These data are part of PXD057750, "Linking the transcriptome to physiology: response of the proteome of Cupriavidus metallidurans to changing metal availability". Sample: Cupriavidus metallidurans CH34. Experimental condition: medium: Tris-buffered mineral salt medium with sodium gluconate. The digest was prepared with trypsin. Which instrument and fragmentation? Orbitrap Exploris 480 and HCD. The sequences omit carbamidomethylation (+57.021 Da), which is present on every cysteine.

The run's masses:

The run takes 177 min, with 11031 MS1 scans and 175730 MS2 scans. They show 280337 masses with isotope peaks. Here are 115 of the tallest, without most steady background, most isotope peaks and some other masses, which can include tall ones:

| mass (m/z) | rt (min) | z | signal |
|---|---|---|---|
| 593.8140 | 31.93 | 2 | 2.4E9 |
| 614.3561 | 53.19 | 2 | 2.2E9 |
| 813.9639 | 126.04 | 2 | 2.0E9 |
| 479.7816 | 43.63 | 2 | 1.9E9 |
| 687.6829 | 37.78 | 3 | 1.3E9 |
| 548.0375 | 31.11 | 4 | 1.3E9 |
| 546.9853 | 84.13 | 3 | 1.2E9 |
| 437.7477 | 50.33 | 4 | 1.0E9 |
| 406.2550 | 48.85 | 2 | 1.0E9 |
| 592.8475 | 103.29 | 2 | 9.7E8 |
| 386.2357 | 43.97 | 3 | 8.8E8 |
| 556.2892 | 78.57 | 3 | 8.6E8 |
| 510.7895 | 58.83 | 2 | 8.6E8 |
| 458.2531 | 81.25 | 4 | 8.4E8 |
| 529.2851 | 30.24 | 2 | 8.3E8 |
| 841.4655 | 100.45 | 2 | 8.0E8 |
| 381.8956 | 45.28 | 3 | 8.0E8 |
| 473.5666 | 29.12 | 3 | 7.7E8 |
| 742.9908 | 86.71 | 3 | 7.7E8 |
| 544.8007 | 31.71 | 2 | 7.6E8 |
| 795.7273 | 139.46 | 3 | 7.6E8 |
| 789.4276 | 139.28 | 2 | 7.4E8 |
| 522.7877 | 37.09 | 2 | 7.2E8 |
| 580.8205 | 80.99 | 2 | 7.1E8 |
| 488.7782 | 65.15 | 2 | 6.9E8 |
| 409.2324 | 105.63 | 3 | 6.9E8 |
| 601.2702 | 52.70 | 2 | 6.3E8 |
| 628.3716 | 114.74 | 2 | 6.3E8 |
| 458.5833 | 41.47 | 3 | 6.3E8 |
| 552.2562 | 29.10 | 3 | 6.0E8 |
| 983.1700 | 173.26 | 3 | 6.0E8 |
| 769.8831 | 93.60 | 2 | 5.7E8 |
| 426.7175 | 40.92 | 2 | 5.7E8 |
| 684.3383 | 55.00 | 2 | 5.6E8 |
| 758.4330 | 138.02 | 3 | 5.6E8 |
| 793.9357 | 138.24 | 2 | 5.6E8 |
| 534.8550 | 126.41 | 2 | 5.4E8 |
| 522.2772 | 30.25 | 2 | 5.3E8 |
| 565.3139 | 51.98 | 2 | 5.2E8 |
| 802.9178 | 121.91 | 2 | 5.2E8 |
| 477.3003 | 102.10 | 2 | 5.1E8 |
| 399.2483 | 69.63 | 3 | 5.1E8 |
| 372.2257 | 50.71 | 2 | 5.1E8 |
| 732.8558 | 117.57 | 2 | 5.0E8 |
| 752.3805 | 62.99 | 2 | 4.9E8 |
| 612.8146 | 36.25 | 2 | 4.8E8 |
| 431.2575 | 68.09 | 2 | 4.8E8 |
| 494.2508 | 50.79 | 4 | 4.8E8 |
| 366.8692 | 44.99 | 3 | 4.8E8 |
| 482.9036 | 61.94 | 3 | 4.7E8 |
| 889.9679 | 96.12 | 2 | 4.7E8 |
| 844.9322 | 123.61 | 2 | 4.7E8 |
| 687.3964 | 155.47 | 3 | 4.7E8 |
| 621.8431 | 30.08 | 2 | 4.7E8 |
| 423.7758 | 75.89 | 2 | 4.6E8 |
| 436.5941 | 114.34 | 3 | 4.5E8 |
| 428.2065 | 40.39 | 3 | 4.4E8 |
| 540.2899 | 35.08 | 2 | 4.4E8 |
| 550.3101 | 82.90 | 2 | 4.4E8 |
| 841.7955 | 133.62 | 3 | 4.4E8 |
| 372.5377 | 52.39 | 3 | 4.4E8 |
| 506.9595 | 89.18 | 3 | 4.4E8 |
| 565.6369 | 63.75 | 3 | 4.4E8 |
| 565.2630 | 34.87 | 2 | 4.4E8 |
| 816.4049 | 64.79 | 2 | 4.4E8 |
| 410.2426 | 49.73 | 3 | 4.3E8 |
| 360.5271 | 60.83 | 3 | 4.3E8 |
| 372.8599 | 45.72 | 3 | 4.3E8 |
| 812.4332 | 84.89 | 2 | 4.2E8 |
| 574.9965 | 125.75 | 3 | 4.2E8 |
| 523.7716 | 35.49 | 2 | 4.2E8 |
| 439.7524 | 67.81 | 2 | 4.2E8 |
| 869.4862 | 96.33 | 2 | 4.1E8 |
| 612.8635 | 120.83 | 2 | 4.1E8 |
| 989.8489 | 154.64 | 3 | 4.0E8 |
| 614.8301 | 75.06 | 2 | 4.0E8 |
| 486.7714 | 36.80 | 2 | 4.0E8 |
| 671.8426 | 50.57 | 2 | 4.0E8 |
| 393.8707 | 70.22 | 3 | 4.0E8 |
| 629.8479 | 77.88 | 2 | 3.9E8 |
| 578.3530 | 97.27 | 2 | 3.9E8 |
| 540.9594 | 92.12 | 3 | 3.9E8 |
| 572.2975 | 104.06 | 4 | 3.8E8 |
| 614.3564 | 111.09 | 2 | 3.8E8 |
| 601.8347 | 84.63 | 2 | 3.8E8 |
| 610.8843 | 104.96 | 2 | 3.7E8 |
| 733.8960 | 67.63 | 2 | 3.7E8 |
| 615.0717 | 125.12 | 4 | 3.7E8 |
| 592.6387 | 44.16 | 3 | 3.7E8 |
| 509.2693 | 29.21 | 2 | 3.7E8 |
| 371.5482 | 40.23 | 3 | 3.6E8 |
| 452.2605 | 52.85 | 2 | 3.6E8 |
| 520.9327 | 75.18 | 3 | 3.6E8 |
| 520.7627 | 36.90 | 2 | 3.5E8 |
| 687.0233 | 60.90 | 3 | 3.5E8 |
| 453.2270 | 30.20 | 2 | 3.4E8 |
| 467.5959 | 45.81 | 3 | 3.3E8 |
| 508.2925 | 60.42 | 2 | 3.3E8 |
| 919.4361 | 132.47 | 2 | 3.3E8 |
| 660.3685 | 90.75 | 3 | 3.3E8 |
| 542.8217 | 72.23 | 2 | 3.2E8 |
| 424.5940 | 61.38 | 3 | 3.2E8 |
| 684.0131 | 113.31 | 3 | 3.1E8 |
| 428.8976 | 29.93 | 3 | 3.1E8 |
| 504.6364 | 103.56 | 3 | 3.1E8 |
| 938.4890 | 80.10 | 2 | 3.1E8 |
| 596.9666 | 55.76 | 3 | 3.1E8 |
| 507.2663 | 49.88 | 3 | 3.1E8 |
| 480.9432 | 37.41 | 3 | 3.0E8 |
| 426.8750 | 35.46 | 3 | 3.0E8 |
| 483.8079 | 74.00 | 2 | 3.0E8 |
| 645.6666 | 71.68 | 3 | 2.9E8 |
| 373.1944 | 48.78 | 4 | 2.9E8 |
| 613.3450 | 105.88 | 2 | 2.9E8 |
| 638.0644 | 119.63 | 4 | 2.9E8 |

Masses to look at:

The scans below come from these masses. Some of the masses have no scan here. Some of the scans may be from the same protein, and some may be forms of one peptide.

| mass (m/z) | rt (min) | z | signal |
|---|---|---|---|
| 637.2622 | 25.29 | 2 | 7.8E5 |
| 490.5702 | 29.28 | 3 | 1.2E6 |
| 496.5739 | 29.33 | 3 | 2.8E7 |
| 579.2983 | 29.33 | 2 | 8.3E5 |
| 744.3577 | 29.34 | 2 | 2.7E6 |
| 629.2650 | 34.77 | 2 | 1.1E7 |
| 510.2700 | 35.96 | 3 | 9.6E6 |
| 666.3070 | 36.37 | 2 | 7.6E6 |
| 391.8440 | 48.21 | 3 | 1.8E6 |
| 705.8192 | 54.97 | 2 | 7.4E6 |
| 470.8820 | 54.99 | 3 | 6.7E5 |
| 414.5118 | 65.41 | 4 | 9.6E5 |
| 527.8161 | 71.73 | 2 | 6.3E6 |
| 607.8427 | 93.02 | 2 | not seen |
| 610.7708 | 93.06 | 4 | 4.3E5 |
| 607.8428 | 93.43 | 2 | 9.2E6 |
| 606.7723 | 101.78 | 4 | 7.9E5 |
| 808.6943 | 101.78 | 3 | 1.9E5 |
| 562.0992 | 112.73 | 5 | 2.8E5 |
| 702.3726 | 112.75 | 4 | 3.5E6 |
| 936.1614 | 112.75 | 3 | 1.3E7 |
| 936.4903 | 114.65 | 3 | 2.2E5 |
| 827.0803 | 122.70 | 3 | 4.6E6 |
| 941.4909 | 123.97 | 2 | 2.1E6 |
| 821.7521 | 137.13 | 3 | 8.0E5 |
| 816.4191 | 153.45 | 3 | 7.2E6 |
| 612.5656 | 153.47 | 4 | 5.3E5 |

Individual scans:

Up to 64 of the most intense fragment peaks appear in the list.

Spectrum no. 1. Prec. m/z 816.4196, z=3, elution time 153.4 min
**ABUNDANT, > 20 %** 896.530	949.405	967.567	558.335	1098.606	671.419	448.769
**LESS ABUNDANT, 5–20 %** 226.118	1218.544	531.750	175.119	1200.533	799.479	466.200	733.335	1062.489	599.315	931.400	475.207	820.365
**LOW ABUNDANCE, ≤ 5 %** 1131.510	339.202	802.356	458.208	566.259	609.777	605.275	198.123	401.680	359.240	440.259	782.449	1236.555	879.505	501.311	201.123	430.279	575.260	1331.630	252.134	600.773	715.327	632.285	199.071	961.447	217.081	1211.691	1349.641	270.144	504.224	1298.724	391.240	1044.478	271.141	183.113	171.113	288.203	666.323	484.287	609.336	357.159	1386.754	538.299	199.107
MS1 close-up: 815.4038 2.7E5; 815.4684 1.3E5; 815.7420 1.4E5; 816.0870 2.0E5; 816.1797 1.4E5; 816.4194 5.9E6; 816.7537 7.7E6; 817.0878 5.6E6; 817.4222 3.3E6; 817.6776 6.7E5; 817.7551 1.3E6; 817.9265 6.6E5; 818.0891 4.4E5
Fragment matches: y1 175.119; y2 288.203; y3 359.240; y4 430.279; y5 501.311; y6 558.335; y7 671.419; y8 799.479; y9 896.530; y9²⁺ 448.769; y10 967.567; y10²⁺ 484.287; y11 1098.606; y12 1211.691; y13 1298.724; b2 199.107; b5 458.208; b6 605.275; b7 733.335; b8 820.365; b9 949.405; b10 1062.489; b12 1236.555; b13 1349.641; y8-NH3 782.449; y9-NH3 879.505; y9-NH3²⁺ 440.259; b7-H2O 715.327; b8-H2O 802.356; b9-H2O 931.400; b10-H2O 1044.478; b11-H2O 1131.510; b12-H2O 1218.544; b13-H2O 1331.630; a2 171.113; internal LS-H2O 183.113; internal PQ-CO 198.123; internal SE-H2O 199.071; internal LS 201.123; internal SE 217.081; internal PQ 226.118; internal GAAA 271.141; internal PQL 339.202; internal PMGA 357.159; internal PMGAF 504.224; internal PQLGAA 538.299; internal PMGAFQ 632.285
Peptide: TPMGAFQSELSSLMAPQLGAAAIR
Match confidence: 98%
Close rivals: none found
From: Acetyl-CoA acetyltransferase (atoB, Q1LS84)

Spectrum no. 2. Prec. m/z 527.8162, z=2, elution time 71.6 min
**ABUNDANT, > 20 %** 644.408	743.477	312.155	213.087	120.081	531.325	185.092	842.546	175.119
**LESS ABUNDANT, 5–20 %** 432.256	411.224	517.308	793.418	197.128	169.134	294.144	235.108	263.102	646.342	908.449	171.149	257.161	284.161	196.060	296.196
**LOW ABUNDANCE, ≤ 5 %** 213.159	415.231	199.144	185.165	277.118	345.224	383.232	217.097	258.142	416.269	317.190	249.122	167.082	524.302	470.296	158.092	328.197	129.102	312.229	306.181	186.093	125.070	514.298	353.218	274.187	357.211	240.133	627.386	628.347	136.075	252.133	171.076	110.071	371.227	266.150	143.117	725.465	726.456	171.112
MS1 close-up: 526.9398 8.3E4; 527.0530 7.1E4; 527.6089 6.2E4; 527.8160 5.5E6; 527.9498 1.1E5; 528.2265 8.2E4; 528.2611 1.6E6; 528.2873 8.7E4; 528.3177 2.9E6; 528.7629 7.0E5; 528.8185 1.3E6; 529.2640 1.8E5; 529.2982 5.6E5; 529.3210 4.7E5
Fragment matches: y1 175.119; y2 274.187; y3 345.224; y4 432.256; y5 531.325; y6 644.408; y7 743.477; y8 842.546; b2 213.087; b3 312.155; b4 411.224; b5 524.302; y1-NH3 158.092; y2-NH3 257.161; y3-NH3 328.197; y4-NH3 415.231; y5-NH3 514.298; y6-NH3 627.386; y7-H2O 725.465; y7-NH3 726.456; b3-H2O 294.144; a2 185.092; a3 284.161; internal AV-CO 143.117; internal PV-CO 169.134; internal AV 171.112; internal VV-CO 171.149; internal VI-CO 185.165; internal PV 197.128; internal VV 199.144; internal VI 213.159; internal VSA-H2O 240.133; internal VSA 258.142; internal PVV 296.196; internal VVI 312.229; internal VSAV 357.211; internal IVSA 371.227; a2+i 186.093
Peptide: DPVVIVSAVR
Match confidence: 99%
Close rivals: none found
From: Acetyl-CoA acetyltransferase (atoB, Q1LS84)

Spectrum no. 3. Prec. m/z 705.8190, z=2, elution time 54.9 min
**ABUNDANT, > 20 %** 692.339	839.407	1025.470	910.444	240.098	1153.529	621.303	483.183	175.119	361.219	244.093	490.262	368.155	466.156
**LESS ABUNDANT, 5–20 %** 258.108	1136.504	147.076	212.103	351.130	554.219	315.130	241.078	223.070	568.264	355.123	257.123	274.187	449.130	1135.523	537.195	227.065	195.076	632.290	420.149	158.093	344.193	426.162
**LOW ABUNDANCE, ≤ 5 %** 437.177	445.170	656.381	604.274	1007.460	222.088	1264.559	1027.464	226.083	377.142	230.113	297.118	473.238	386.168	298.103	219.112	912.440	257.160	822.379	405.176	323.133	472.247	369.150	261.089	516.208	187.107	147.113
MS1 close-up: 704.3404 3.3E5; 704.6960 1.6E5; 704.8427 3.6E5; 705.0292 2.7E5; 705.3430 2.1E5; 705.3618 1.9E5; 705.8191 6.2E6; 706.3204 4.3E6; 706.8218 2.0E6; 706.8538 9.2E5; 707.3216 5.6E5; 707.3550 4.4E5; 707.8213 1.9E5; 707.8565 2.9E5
Fragment matches: y1 175.119; y2 274.187; y3 361.219; y4 490.262; y5 621.303; y6 692.339; y7 839.407; y8 910.444; y9 1025.470; y10 1153.529; b2 258.108; b3 386.168; y1-NH3 158.093; y2-NH3 257.160; y3-NH3 344.193; y4-H2O 472.247; y4-NH3 473.238; y5-NH3 604.274; y7-NH3 822.379; y9-H2O 1007.460; y10-H2O 1135.523; y10-NH3 1136.504; y10-H2O²⁺ 568.264; y11-NH3 1264.559; y11-H2O²⁺ 632.290; b2-H2O 240.098; b3-H2O 368.155; b4-H2O 483.183; b5-H2O 554.219; a2 230.113; internal SV 187.107; internal AF 219.112; internal QD 244.093; internal QQ 257.123; internal ME 261.089; internal QDA 315.130; internal DAFA 405.176
Peptide: EQQDAFAMESVR
Match confidence: 99%
Close rivals: none found
From: Acetyl-CoA acetyltransferase (atoB, Q1LS84)

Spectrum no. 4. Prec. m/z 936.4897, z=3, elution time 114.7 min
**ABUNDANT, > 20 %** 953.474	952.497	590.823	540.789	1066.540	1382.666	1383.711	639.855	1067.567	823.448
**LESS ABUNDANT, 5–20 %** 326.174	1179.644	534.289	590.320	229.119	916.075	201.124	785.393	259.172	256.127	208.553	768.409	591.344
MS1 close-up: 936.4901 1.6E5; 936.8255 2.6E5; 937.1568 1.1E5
Fragment matches: y8 785.393; y10 953.474; y14 1382.666; b10²⁺ 540.789; b11 1179.644; b11²⁺ 590.320; b12²⁺ 639.855; internal EV-CO 201.124; internal EV 229.119
Peptide: AGIKPEQVQEVVFGCVLPAGQGQ[Deamidated]APAR
Match confidence: 35%
Close rivals: AGIKPEQVQEVVFGCVLPAGQ[Deamidated]GQAPAR (confidence 20%)
From: Acetyl-CoA acetyltransferase (atoB, Q1LS84), if the peptide is right

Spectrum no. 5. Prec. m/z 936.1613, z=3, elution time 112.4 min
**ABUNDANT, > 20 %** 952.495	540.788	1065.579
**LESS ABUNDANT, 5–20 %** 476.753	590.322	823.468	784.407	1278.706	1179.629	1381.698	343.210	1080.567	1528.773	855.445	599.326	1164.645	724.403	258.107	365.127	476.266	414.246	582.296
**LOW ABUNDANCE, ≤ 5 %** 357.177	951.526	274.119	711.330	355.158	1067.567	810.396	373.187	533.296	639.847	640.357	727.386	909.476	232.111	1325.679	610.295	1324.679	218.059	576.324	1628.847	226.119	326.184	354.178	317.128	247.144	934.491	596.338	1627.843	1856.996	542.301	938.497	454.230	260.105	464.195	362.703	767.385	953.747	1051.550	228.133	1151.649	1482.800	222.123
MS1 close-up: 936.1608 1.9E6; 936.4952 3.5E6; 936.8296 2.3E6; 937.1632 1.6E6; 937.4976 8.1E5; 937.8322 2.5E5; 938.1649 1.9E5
Fragment matches: y3 343.210; y4 414.246; y5 542.301; y6 599.326; y7 727.386; y8 784.407; y9 855.445; y10 952.495; y10²⁺ 476.753; y11 1065.579; y11²⁺ 533.296; y12 1164.645; y13 1324.679; y14 1381.698; y15 1528.773; y16 1627.843; b6 596.338; b7 724.403; b7²⁺ 362.703; b8 823.468; b9 951.526; b9²⁺ 476.266; b10 1080.567; b10²⁺ 540.788; b11 1179.629; b11²⁺ 590.322; b12 1278.706; b14 1482.800; y3-NH3 326.184; y6-NH3 582.296; y8-NH3 767.385; b9-NH3 934.491; a11 1151.649; internal GC 218.059; internal PAG 226.119; internal QV 228.133; internal CV-CO 232.111; internal VF 247.144; internal EQ 258.107; internal CV 260.105; internal GCV 317.128; internal PAGQ 354.178; internal PEQ 355.158; internal EQV 357.177; internal FGC 365.127; internal PEQV 454.230; internal VFGC 464.195; internal PEQVQE 711.330; y13+i 1325.679; y16+i 1628.847
Peptide: AGIKPEQVQEVVFGCVLPAGQGQAPAR
Match confidence: 99%
Close rivals: none found
From: Acetyl-CoA acetyltransferase (atoB, Q1LS84)

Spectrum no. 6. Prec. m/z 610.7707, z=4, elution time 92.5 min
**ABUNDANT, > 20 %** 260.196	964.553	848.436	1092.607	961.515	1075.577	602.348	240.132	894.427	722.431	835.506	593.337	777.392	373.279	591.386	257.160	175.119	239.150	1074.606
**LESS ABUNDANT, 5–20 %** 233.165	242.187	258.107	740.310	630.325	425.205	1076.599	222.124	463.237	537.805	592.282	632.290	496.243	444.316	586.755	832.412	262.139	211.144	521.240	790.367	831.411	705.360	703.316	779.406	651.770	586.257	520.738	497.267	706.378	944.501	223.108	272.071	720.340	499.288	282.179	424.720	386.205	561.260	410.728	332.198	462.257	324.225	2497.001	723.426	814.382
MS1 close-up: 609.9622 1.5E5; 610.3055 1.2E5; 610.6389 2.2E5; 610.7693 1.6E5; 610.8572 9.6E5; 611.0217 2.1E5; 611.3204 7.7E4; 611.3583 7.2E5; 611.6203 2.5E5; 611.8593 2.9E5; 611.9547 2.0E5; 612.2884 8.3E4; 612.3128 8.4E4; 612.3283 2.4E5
Fragment matches: y2 262.139; y3 425.205; y4 496.243; y6 740.310; b9²⁺ 520.738; b10²⁺ 586.257; b11²⁺ 651.770; y10-NH3²⁺ 561.260; b9²⁺+i 521.240; b10²⁺+i 586.755
Peptide: IGHGM[Oxidation]IYDHMMLDGLEDAYDK
Match confidence: 80%
Close rivals: IGHGMIYDHM[Oxidation]MLDGLEDAYDK (confidence 5%)
From: Acetyl-CoA acetyltransferase (atoB, Q1LS84)

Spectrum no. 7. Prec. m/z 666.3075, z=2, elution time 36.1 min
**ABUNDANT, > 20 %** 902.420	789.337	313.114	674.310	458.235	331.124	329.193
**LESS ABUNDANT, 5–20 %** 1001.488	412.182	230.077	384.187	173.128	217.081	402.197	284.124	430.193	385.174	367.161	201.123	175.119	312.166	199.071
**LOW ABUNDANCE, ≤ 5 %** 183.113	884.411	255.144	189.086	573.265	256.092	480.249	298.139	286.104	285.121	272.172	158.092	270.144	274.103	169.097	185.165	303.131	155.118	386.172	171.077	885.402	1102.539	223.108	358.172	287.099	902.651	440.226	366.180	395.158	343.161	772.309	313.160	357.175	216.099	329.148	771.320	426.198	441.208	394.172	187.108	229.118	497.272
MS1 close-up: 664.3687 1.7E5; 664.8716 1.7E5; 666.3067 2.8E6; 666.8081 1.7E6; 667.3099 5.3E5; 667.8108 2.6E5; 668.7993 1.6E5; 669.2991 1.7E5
Fragment matches: y1 175.119; y2 272.172; y3 329.193; y4 458.235; y5 573.265; y6 674.310; y7 789.337; y8 902.420; y9 1001.488; y10 1102.539; b3 230.077; b4 331.124; b5 430.193; y1-NH3 158.092; y2-NH3 255.144; y3-NH3 312.166; y4-H2O 440.226; y4-NH3 441.208; y6-NH3²⁺ 329.148; y7-H2O 771.320; y7-NH3 772.309; y8-H2O 884.411; y8-NH3 885.402; b4-H2O 313.114; b5-H2O 412.182; a4 303.131; a5 402.197; internal TV-CO 173.128; internal TV-H2O 183.113; internal DT-CO 189.086; internal DT-H2O 199.071; internal TV 201.123; internal DT 217.081; internal ID 229.118; internal GDT-H2O 256.092; internal GDT 274.103; internal EGP 284.124
Peptide: GGDTVIDTDEGPR
Match confidence: 99%
Close rivals: none found
From: Acetyl-CoA acetyltransferase (atoB, Q1LS84)

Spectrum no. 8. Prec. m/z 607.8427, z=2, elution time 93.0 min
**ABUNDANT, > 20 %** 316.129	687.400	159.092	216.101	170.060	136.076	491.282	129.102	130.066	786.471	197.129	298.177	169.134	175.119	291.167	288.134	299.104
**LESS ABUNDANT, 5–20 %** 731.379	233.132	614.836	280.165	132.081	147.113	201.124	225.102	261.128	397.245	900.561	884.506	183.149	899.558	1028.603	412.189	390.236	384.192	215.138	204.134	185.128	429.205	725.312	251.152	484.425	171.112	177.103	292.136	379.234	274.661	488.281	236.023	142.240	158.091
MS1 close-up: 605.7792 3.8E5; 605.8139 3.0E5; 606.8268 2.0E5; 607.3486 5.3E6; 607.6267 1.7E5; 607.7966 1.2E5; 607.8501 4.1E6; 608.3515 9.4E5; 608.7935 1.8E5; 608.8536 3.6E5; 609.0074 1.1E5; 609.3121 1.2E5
Fragment matches: y1 147.113; y2 204.134; y3 291.167; y4 390.236; y5 491.282; y7 687.400; y8 786.471; y9 899.558; y10 1028.603; b2 316.129; b3 429.205; y1-H2O 129.102; a2 288.134; internal VP-CO 169.134; internal VP 197.129; internal VT 201.124; internal PVT-H2O 280.165; internal PVT 298.177; internal VPVT 397.245; Imm-W 159.092
Peptide: WEIVPVTVSGK
Match confidence: 99%
Close rivals: none found
From: Acetyl-CoA acetyltransferase (atoB, Q1LS84)

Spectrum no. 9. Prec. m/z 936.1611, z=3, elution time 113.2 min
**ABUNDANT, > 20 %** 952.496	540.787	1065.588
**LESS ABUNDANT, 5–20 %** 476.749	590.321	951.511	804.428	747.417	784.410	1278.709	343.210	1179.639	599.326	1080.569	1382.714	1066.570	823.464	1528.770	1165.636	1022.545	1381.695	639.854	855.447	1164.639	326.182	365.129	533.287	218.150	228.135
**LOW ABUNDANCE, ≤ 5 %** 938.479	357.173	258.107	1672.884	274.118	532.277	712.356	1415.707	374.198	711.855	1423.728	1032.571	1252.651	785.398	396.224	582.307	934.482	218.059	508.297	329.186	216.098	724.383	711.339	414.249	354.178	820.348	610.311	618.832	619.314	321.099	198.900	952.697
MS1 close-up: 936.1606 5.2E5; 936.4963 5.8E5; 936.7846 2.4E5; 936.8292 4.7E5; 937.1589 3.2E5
The same precursor as scan 5. Recurring here: scan 5's y9, y10, y10²⁺, y11, y11²⁺, y12, y14 and y15.
Fragment matches: y3 343.210; y4 414.249; y6 599.326; y8 784.410; y9 855.447; y10 952.496; y10²⁺ 476.749; y11 1065.588; y11²⁺ 533.287; y12 1164.639; y14 1381.695; y15 1528.770; b8 823.464; b9 951.511; b10 1080.569; b10²⁺ 540.787; b11 1179.639; b11²⁺ 590.321; b12 1278.709; b12²⁺ 639.854; y3-NH3 326.182; y6-NH3 582.307; b9-NH3 934.482; b10-NH3²⁺ 532.277; internal GC 218.059; internal QV 228.135; internal EQ 258.107; internal PAGQ 354.178; internal FGC 365.129; y12+i 1165.636
Peptide: AGIKPEQVQEVVFGCVLPAGQGQAPAR
Match confidence: 99%
Close rivals: none found
From: Acetyl-CoA acetyltransferase (atoB, Q1LS84)

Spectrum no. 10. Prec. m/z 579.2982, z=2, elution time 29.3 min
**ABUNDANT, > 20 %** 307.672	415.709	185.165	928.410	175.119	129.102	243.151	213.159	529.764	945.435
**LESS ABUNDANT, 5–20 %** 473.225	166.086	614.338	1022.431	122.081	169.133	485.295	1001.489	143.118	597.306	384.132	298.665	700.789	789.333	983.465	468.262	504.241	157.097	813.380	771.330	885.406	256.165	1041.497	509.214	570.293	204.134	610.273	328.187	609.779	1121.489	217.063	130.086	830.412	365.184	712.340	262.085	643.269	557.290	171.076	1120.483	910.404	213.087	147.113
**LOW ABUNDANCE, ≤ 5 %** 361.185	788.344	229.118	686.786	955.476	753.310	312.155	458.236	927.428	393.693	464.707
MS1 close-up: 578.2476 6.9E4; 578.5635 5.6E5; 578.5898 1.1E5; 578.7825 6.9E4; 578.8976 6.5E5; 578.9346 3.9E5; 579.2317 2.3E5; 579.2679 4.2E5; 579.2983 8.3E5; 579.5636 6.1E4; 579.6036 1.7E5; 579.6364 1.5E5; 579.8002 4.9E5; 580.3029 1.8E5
Fragment matches: y1 175.119; y4 485.295; y5 614.338; y5²⁺ 307.672; y6²⁺ 365.184; y7 830.412; y7²⁺ 415.709; y8 945.435; y8²⁺ 473.225; y9²⁺ 529.764; b2 213.159; b3 328.187; b9 983.465; y4-NH3 468.262; y5-NH3 597.306; y5-H2O²⁺ 298.665; y6-NH3 712.340; y7-NH3 813.380; y8-H2O 927.428; y8-NH3 928.410; y8-NH3²⁺ 464.707; y9-NH3 1041.497; a2 185.165; parent-H2O²⁺ 570.293; internal ID 229.118
Peptide: VIDTDEGPRR
Match confidence: 99%
Close rivals: none found
From: Acetyl-CoA acetyltransferase (atoB, Q1LS84)

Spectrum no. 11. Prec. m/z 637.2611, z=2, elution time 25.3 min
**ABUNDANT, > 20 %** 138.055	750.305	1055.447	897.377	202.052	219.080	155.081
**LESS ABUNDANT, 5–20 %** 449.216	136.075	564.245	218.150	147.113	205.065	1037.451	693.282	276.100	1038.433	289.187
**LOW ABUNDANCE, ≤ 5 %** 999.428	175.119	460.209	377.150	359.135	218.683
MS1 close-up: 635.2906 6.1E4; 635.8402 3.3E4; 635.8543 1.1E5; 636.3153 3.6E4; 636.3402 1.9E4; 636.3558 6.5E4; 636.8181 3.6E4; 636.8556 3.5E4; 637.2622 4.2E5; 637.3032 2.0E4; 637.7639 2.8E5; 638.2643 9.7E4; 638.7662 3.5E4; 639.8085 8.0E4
Fragment matches: y1 147.113; y2 218.150; y3 289.187; y4 449.216; y5 564.245; y6 693.282; y7 750.305; y8 897.377; y10 1055.447; b2 219.080; b3 276.100; b4 377.150; b2-CH4SO 155.081; b4-H2O 359.135; internal M[Oxidation]G 205.065
Peptide: AM[Oxidation]GTFGEDCAAK
Match confidence: 99%
Close rivals: none found
From: Acetyl-CoA acetyltransferase (atoB, Q1LS84)

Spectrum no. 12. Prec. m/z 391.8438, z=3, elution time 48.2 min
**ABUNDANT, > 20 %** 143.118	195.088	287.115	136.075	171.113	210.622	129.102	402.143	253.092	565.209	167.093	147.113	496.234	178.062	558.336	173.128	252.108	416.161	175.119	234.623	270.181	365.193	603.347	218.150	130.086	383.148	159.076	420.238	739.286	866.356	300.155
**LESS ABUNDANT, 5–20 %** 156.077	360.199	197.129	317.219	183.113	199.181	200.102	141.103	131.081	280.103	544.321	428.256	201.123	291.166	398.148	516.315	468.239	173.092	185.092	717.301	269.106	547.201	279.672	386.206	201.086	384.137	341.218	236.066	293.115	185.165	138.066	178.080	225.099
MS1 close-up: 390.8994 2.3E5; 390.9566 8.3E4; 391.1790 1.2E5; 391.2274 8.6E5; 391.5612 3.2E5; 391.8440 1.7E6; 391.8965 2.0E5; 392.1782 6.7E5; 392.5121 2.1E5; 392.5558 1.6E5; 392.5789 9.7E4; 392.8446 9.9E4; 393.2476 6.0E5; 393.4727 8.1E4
Fragment matches: y2 287.115; y3 402.143; y4 565.209; y7 866.356; b2 171.113; b4 365.193; b5 496.234; y2-H2O 269.106; y3-H2O 384.137; y4-H2O 547.201; a2 143.118; a5 468.239; internal GHG 252.108; internal GHGM 383.148; Imm-Y 136.075
Peptide: IGHGMIYDHM
Match confidence: 99%
Close rivals: none found
From: Acetyl-CoA acetyltransferase (atoB, Q1LS84)

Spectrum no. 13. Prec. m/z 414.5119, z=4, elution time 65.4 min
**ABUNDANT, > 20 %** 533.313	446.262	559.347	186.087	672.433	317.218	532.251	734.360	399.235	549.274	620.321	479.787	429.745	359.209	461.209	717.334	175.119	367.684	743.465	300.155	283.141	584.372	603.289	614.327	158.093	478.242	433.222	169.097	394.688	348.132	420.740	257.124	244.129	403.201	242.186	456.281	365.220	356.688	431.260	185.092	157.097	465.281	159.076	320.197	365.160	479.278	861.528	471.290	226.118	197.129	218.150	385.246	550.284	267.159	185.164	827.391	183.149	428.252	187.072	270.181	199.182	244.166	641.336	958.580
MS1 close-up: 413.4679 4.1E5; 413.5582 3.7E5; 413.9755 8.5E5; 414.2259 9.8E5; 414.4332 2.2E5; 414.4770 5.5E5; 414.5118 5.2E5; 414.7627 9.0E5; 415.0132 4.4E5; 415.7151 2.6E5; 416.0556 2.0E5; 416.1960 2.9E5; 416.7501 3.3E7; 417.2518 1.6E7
Fragment matches: y2 218.150; y3 365.220; y5 533.313; y5²⁺ 267.159; y8 861.528; y8²⁺ 431.260; y9 958.580; y9²⁺ 479.787; y9³⁺ 320.197; b2 242.186; b4 456.281; b5 584.372
Peptide: IKVDKIPSLKPAFAK
Match confidence: 99%
Close rivals: none found
From: Acetyl-CoA acetyltransferase (atoB, Q1LS84)

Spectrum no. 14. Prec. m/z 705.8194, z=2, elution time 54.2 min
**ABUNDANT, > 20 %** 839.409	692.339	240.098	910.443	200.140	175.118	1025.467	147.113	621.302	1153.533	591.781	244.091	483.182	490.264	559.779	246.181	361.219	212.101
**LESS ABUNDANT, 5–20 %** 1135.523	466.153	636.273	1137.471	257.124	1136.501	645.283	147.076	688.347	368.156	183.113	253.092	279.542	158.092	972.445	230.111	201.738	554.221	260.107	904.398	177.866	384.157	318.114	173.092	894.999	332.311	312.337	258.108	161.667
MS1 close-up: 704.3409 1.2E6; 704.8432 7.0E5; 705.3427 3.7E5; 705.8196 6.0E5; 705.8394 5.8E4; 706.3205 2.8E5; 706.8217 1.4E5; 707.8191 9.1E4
Same precursor as scan 3. Shared peaks include scan 3's y3, y4, y5, y6, y7, y8, y9 and y10.
Fragment matches: y1 175.118; y3 361.219; y4 490.264; y5 621.302; y6 692.339; y7 839.409; y8 910.443; y9 1025.467; y10 1153.533; b2 258.108; y1-NH3 158.092; y10-H2O 1135.523; y10-NH3 1136.501; b2-H2O 240.098; b3-H2O 368.156; b4-H2O 483.182; b5-H2O 554.221; a2 230.111; internal QD 244.091; internal QQ 257.124
Peptide: EQQDAFAMESVR
Match confidence: 99%
Close rivals: none found
From: Acetyl-CoA acetyltransferase (atoB, Q1LS84)

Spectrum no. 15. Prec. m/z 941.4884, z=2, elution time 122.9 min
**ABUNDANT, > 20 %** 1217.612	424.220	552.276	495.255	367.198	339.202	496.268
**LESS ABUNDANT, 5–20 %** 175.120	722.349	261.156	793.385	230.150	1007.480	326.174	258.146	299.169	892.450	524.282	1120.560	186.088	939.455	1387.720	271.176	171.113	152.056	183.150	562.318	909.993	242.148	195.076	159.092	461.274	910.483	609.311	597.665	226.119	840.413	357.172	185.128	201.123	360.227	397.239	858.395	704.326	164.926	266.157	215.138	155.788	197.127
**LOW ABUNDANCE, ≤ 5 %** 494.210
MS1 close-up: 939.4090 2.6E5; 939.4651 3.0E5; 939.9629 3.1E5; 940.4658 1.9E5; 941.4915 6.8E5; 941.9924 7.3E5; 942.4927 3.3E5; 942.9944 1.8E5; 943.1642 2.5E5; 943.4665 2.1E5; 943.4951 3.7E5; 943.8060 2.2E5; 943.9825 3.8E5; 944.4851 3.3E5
Fragment matches: y2 261.156; y3 360.227; y4 461.274; y5 562.318; y6 722.349; y7 793.385; y8 892.450; y9 1007.480; y10 1120.560; y11 1217.612; y11²⁺ 609.311; y13 1387.720; b4 367.198; b5 424.220; b6 495.255; b7 552.276; a3 226.119; a4 339.202; a7 524.282; internal LG 171.113; internal AL 185.128; internal GAG 186.088; internal TV 201.123; internal ALG 242.148; internal LGAG 299.169
Peptide: [Gln->pyro-Glu]-QAALGAGLPLDVACTTVNK
Match confidence: 99%
Close rivals: none found
From: Acetyl-CoA acetyltransferase (atoB, Q1LS84)

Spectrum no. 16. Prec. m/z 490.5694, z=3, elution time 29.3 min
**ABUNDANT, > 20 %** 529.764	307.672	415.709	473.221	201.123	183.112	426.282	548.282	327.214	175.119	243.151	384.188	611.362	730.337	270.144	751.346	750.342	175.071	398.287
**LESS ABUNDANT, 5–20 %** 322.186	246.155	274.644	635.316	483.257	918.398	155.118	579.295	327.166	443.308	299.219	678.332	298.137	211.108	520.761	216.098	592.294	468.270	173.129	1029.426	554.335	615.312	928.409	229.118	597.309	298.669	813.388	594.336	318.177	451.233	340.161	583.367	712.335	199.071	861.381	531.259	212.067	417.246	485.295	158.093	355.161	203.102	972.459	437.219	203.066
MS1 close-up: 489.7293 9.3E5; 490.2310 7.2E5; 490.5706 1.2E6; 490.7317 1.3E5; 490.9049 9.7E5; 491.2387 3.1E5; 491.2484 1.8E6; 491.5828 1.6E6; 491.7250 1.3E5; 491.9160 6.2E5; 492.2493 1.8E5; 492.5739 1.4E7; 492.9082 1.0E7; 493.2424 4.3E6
Relative to scan 10, this peptide measures about 312.10 Da heavier. The peaks in common include scan 10's y1, y4, y5²⁺, y7²⁺, y8²⁺ and y9²⁺.
Fragment matches: y1 175.119; y4 485.295; y4²⁺ 243.151; y5²⁺ 307.672; y7²⁺ 415.709; y8²⁺ 473.221; y9²⁺ 529.764; y10²⁺ 579.295; y12²⁺ 678.332; b3 212.067; y1-NH3 158.093; y4-NH3 468.270; y5-NH3 597.309; y5-H2O²⁺ 298.669; y6-NH3 712.335; y7-NH3 813.388; y8-NH3 928.409; y9-H2O²⁺ 520.761; internal D[Dehydrated]TV 298.137; internal GD[Dehydrated]TV 355.161
Peptide: GGD[Dehydrated]TVIDTDEGPRR
Match confidence: 55%
Close rivals: GGDT[Dehydrated]VIDTDEGPRR (confidence 35%)
From: Acetyl-CoA acetyltransferase (atoB, Q1LS84)

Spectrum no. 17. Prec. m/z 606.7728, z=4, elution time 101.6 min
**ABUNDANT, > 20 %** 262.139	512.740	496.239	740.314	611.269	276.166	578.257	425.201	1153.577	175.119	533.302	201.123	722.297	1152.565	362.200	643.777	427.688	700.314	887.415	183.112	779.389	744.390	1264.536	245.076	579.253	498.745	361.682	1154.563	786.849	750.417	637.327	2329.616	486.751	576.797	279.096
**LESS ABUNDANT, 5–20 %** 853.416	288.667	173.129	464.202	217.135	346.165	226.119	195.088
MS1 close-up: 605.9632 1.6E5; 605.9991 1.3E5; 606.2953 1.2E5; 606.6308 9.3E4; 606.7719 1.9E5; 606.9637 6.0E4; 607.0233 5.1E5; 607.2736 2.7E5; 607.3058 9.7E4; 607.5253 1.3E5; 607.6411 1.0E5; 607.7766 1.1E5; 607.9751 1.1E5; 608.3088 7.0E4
Fragment matches: y2 262.139; y3 425.201; y5 611.269; y6 740.314; b5 496.239; b8 887.415; b9²⁺ 512.740; b10²⁺ 578.257; b11²⁺ 643.777; b12²⁺ 700.314; y6-H2O 722.297; internal GH 195.088; internal ED 245.076; internal YD 279.096
Peptide: IGHGMIYDHMMLDGLEDAYDK
Match confidence: 99%
Close rivals: none found
From: Acetyl-CoA acetyltransferase (atoB, Q1LS84)

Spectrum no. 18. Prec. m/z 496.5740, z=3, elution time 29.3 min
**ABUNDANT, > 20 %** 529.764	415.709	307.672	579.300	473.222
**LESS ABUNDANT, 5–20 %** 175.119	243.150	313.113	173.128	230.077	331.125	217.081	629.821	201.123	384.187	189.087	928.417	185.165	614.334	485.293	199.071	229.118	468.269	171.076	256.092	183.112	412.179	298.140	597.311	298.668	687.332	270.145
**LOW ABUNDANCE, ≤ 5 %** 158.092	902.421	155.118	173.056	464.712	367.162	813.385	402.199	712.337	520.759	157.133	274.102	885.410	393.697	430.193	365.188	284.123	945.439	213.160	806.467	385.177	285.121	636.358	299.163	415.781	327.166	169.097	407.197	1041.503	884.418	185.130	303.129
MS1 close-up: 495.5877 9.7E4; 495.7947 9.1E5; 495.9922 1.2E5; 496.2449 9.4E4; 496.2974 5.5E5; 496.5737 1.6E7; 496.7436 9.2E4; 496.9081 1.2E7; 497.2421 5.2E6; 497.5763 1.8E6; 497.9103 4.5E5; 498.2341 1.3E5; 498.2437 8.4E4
Compared with scan 7, this peptide measures about 156.10 Da heavier. Recurring here: scan 7's b3, b4, b5 and y1. Shifted by that mass: that scan's y3 to 485.293 (y4 here), y4 to 614.334 (y5 here), y7 to 945.439 (y8 here).
Fragment matches: y1 175.119; y4 485.293; y4²⁺ 243.150; y5 614.334; y5²⁺ 307.672; y6²⁺ 365.188; y7²⁺ 415.709; y8 945.439; y8²⁺ 473.222; y9²⁺ 529.764; y10²⁺ 579.300; y11²⁺ 629.821; y12²⁺ 687.332; b3 230.077; b4 331.125; b5 430.193; y1-NH3 158.092; y4-NH3 468.269; y5-NH3 597.311; y5-H2O²⁺ 298.668; y6-NH3 712.337; y7-NH3 813.385; y7-NH3²⁺ 407.197; y8-NH3 928.417; y8-NH3²⁺ 464.712; y9-NH3 1041.503; y9-H2O²⁺ 520.759; b4-H2O 313.113; b5-H2O 412.179; a4 303.129; a5 402.199; internal GD 173.056; internal TV-CO 173.128; internal TV-H2O 183.112; internal VI-CO 185.165; internal DT-CO 189.087; internal DT-H2O 199.071; internal TV 201.123; internal VI 213.160; internal DT 217.081; internal ID 229.118; internal GDT-H2O 256.092; internal GDT 274.102; internal EGP 284.123
Peptide: GGDTVIDTDEGPRR
Match confidence: 99%
Close rivals: none found
From: Acetyl-CoA acetyltransferase (atoB, Q1LS84)

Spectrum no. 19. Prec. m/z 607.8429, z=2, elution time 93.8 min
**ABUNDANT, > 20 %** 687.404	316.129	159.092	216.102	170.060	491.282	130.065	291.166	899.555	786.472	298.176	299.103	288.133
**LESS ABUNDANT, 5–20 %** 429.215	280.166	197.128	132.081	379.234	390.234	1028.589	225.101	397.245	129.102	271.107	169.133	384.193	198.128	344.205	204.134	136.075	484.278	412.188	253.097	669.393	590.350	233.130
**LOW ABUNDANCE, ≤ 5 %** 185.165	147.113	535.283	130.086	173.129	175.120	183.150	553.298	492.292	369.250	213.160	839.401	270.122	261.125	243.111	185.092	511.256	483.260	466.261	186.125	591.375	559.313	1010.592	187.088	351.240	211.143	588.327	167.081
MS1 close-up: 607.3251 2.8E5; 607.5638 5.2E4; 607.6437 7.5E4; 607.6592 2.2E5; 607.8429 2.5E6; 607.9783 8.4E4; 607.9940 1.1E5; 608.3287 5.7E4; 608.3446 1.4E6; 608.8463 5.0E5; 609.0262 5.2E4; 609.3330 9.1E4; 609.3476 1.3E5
Same precursor as scan 8. Shared peaks include that scan's y2, y3, y4, y5, y7, y8, y9 and y10.
Fragment matches: y1 147.113; y2 204.134; y3 291.166; y4 390.234; y5 491.282; y6 590.350; y7 687.404; y7²⁺ 344.205; y8 786.472; y9 899.555; y10 1028.589; b2 316.129; b3 429.215; y1-H2O 129.102; y1-NH3 130.086; y2-H2O 186.125; y7-H2O 669.393; y10-H2O 1010.592; a2 288.133; internal VP-CO 169.133; internal IV-CO 185.165; internal VP 197.128; internal IV 213.160; internal PVT-H2O 280.166; internal PVT 298.176; internal VPVT 397.245; internal PVTVS 484.278; Imm-W 159.092
Peptide: WEIVPVTVSGK
Match confidence: 99%
Close rivals: none found
From: Acetyl-CoA acetyltransferase (atoB, Q1LS84)

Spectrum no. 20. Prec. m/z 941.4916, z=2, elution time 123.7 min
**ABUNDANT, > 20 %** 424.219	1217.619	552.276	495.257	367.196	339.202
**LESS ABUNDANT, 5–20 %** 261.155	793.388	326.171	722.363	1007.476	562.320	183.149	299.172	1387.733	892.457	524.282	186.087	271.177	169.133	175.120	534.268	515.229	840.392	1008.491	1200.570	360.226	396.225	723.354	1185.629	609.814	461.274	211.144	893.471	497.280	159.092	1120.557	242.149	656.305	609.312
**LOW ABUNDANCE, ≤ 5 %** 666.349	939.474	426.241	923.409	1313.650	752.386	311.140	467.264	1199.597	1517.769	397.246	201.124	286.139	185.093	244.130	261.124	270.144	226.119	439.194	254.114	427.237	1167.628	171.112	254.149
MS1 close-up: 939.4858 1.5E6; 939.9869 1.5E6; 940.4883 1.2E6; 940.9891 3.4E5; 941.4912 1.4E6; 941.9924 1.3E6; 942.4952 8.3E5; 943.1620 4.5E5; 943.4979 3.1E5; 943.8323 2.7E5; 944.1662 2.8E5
The same precursor as scan 15. Recurring here: that scan's y6, y7, y8, y9, y10, y11, y11²⁺ and y13.
Fragment matches: y2 261.155; y3 360.226; y4 461.274; y5 562.320; y6 722.363; y7 793.388; y8 892.457; y9 1007.476; y10 1120.557; y11 1217.619; y11²⁺ 609.312; y13 1387.733; b3 254.114; b4 367.196; b5 424.219; b6 495.257; b7 552.276; y2-NH3 244.130; y11-H2O 1199.597; y11-NH3 1200.570; b7-H2O 534.268; a3 226.119; a4 339.202; a5 396.225; a6 467.264; a7 524.282; internal LG 171.112; internal LP-CO 183.149; internal GAG 186.087; internal TV 201.124; internal LP 211.144; internal ALG 242.149; internal DVA 286.139; internal LGAG 299.172; internal PLD 326.171; internal PLDVAC 656.305; y11²⁺+i 609.814
Peptide: [Gln->pyro-Glu]-QAALGAGLPLDVACTTVNK
Match confidence: 99%
Close rivals: none found
From: Acetyl-CoA acetyltransferase (atoB, Q1LS84)

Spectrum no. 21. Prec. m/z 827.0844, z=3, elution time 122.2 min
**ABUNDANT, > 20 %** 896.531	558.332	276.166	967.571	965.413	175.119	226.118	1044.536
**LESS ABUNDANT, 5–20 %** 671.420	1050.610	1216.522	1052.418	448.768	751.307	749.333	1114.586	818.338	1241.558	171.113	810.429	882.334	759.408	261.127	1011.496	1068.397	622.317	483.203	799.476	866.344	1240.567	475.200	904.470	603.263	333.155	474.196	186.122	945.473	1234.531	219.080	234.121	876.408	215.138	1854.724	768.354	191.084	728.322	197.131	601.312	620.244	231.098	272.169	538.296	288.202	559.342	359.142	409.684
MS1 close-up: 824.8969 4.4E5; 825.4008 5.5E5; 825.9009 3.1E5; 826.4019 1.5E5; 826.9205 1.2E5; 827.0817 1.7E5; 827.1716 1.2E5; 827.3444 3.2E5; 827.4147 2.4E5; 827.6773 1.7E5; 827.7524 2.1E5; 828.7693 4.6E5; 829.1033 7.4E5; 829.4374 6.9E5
Relative to scan 1, the neutral mass is about 31.99 Da heavier. Shared peaks include scan 1's y1, y2, y6, y7, y8, y9, y9²⁺ and y10.
Fragment matches: y1 175.119; y2 288.202; y6 558.332; y7 671.420; y8 799.476; y9 896.531; y9²⁺ 448.768; y10 967.571; y11 1114.586; b5 474.196; b7 749.333; b9 965.413; y11-CH4SO 1050.610; b6-H2O 603.263; b8-H2O 818.338; b12-H2O 1234.531; a2 171.113; internal M[Oxidation]A-CO 191.084; internal M[Oxidation]A 219.080; internal PQ 226.118; internal LM[Oxidation] 261.127; internal PQLGAA 538.296
Peptide: TPM[Oxidation]GAFQSELSSLM[Oxidation]APQLGAAAIR
Match confidence: 90%
Close rivals: none found
From: Acetyl-CoA acetyltransferase (atoB, Q1LS84)

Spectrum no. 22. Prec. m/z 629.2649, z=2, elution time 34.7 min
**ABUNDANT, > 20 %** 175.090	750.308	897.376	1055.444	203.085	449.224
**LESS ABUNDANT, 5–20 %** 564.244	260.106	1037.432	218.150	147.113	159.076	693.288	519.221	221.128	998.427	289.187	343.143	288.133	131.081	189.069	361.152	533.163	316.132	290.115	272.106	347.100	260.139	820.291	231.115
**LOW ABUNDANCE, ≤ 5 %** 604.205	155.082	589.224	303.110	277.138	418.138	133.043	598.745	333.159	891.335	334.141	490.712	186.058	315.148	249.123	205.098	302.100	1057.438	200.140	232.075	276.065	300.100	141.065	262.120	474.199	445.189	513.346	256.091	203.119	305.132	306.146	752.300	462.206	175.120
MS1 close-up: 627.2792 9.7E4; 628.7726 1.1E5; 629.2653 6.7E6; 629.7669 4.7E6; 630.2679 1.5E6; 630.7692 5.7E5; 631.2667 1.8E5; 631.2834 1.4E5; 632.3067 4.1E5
Against scan 11, this peptide measures about 15.99 Da lighter. The peaks in common include scan 11's y1, y2, y3, y5, y6, y7, y8 and y10. Moved by the same mass: scan 11's b2 to 203.085, b3 to 260.106, b4 to 361.152.
Fragment matches: y1 147.113; y2 218.150; y3 289.187; y5 564.244; y6 693.288; y7 750.308; y8 897.376; y9 998.427; y10 1055.444; b2 203.085; b3 260.106; b4 361.152; y2-H2O 200.140; y9-H2O²⁺ 490.712; y10-H2O 1037.432; y10-H2O²⁺ 519.221; b4-H2O 343.143; a2 175.090; a4 333.159; internal GT-CO 131.081; internal GT-H2O 141.065; internal GT 159.076; internal MG 189.069; internal FG 205.098; internal TF-CO 221.128; internal TF-H2O 231.115; internal CA 232.075; internal TF 249.123; internal MGT-H2O 272.106; internal DC 276.065; internal GTF-H2O 288.133; internal MGT 290.115; internal GED 302.100; internal CAA 303.110; internal GTF 306.146; internal FGE 334.141; internal DCA 347.100; internal DCAA 418.138; Imm-C(cam) 133.043
Peptide: AMGTFGEDCAAK
Match confidence: 99%
Close rivals: none found
From: Acetyl-CoA acetyltransferase (atoB, Q1LS84)

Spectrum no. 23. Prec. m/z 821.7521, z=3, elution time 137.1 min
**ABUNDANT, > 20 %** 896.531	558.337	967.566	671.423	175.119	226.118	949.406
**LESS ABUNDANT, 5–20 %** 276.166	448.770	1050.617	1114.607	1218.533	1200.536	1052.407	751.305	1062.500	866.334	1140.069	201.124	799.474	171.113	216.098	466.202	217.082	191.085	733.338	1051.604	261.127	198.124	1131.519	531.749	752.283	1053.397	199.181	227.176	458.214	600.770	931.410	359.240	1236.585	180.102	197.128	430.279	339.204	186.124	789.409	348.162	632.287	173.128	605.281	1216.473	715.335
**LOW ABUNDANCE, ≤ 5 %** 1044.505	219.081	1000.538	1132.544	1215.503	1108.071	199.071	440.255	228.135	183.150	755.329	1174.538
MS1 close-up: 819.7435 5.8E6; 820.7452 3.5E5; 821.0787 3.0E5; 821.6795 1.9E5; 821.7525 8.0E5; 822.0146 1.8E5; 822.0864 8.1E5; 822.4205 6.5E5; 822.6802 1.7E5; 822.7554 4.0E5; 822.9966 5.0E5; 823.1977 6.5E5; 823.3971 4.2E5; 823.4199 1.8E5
Against scan 21, this peptide measures about 16.00 Da lighter. Shared peaks include that scan's y1, y6, y7, y8, y9, y9²⁺, y10 and y11. Shifted by that mass: scan 21's b7 to 733.338, b9 to 949.406.
Fragment matches: y1 175.119; y3 359.240; y4 430.279; y6 558.337; y7 671.423; y8 799.474; y9 896.531; y9²⁺ 448.770; y10 967.566; y11 1114.607; b5 458.214; b6 605.281; b7 733.338; b9 949.406; b10 1062.500; y9-NH3²⁺ 440.255; b7-H2O 715.335; b9-H2O 931.410; b11-H2O 1131.519; b12-H2O 1218.533; a2 171.113; internal LS-CO 173.128; internal M[Oxidation]A-CO 191.085; internal PQ-CO 198.124; internal SE-H2O 199.071; internal LS 201.124; internal QS 216.098; internal SE 217.082; internal M[Oxidation]A 219.081; internal PQ 226.118; internal LM[Oxidation] 261.127; internal PQL 339.204; internal SLM[Oxidation] 348.162; internal PMGAFQ 632.287
Peptide: TPMGAFQSELSSLM[Oxidation]APQLGAAAIR
Match confidence: 99%
Close rivals: none found
From: Acetyl-CoA acetyltransferase (atoB, Q1LS84)

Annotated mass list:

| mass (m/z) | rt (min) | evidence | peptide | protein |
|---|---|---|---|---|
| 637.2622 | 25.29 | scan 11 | AM[Oxidation]GTFGEDCAAK | atoB |
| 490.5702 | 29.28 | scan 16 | GGD[Dehydrated]TVIDTDEGPRR (site uncertain) | atoB |
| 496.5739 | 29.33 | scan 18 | GGDTVIDTDEGPRR | atoB |
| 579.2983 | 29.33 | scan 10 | VIDTDEGPRR | atoB |
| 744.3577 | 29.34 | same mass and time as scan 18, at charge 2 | GGDTVIDTDEGPRR | atoB |
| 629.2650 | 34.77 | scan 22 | AMGTFGEDCAAK | atoB |
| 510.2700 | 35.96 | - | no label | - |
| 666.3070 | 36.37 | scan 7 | GGDTVIDTDEGPR | atoB |
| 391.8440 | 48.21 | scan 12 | IGHGMIYDHM | atoB |
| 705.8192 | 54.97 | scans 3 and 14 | EQQDAFAMESVR | atoB |
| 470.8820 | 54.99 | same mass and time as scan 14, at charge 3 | EQQDAFAMESVR | atoB |
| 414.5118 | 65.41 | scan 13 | IKVDKIPSLKPAFAK | atoB |
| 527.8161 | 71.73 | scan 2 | DPVVIVSAVR | atoB |
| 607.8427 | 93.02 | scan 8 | WEIVPVTVSGK | atoB |
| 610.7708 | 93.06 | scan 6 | IGHGM[Oxidation]IYDHMMLDGLEDAYDK (site uncertain) | atoB |
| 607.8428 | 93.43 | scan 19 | WEIVPVTVSGK | atoB |
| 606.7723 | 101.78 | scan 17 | IGHGMIYDHMMLDGLEDAYDK | atoB |
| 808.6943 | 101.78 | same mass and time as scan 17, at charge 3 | IGHGMIYDHMMLDGLEDAYDK | atoB |
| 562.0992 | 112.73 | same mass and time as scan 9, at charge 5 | AGIKPEQVQEVVFGCVLPAGQGQAPAR | atoB |
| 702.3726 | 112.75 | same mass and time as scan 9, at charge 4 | AGIKPEQVQEVVFGCVLPAGQGQAPAR | atoB |
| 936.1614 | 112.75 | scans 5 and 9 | AGIKPEQVQEVVFGCVLPAGQGQAPAR | atoB |
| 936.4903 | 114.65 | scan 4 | AGIKPEQVQEVVFGCVLPAGQGQ[Deamidated]APAR (only a guess) | atoB, if the peptide is right |
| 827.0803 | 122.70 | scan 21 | TPM[Oxidation]GAFQSELSSLM[Oxidation]APQLGAAAIR | atoB |
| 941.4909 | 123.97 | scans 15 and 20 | [Gln->pyro-Glu]-QAALGAGLPLDVACTTVNK | atoB |
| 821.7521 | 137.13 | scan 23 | TPMGAFQSELSSLM[Oxidation]APQLGAAAIR | atoB |
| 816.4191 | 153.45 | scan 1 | TPMGAFQSELSSLMAPQLGAAAIR | atoB |
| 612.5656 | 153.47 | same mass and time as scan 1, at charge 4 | TPMGAFQSELSSLMAPQLGAAAIR | atoB |

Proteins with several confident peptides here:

- Scans 1, 2, 3, 5, 6, 7, 8, 9, 10, 11, 12, 13, 14, 15, 16, 17, 18, 19, 20, 21, 22 and 23: 13 peptides of Acetyl-CoA acetyltransferase (atoB, Q1LS84). These scans cover residues 4-37, 43-88, 136-156, 159-170, 176-187 and 200-239 of its 394 residues. Scan 4 may belong here too.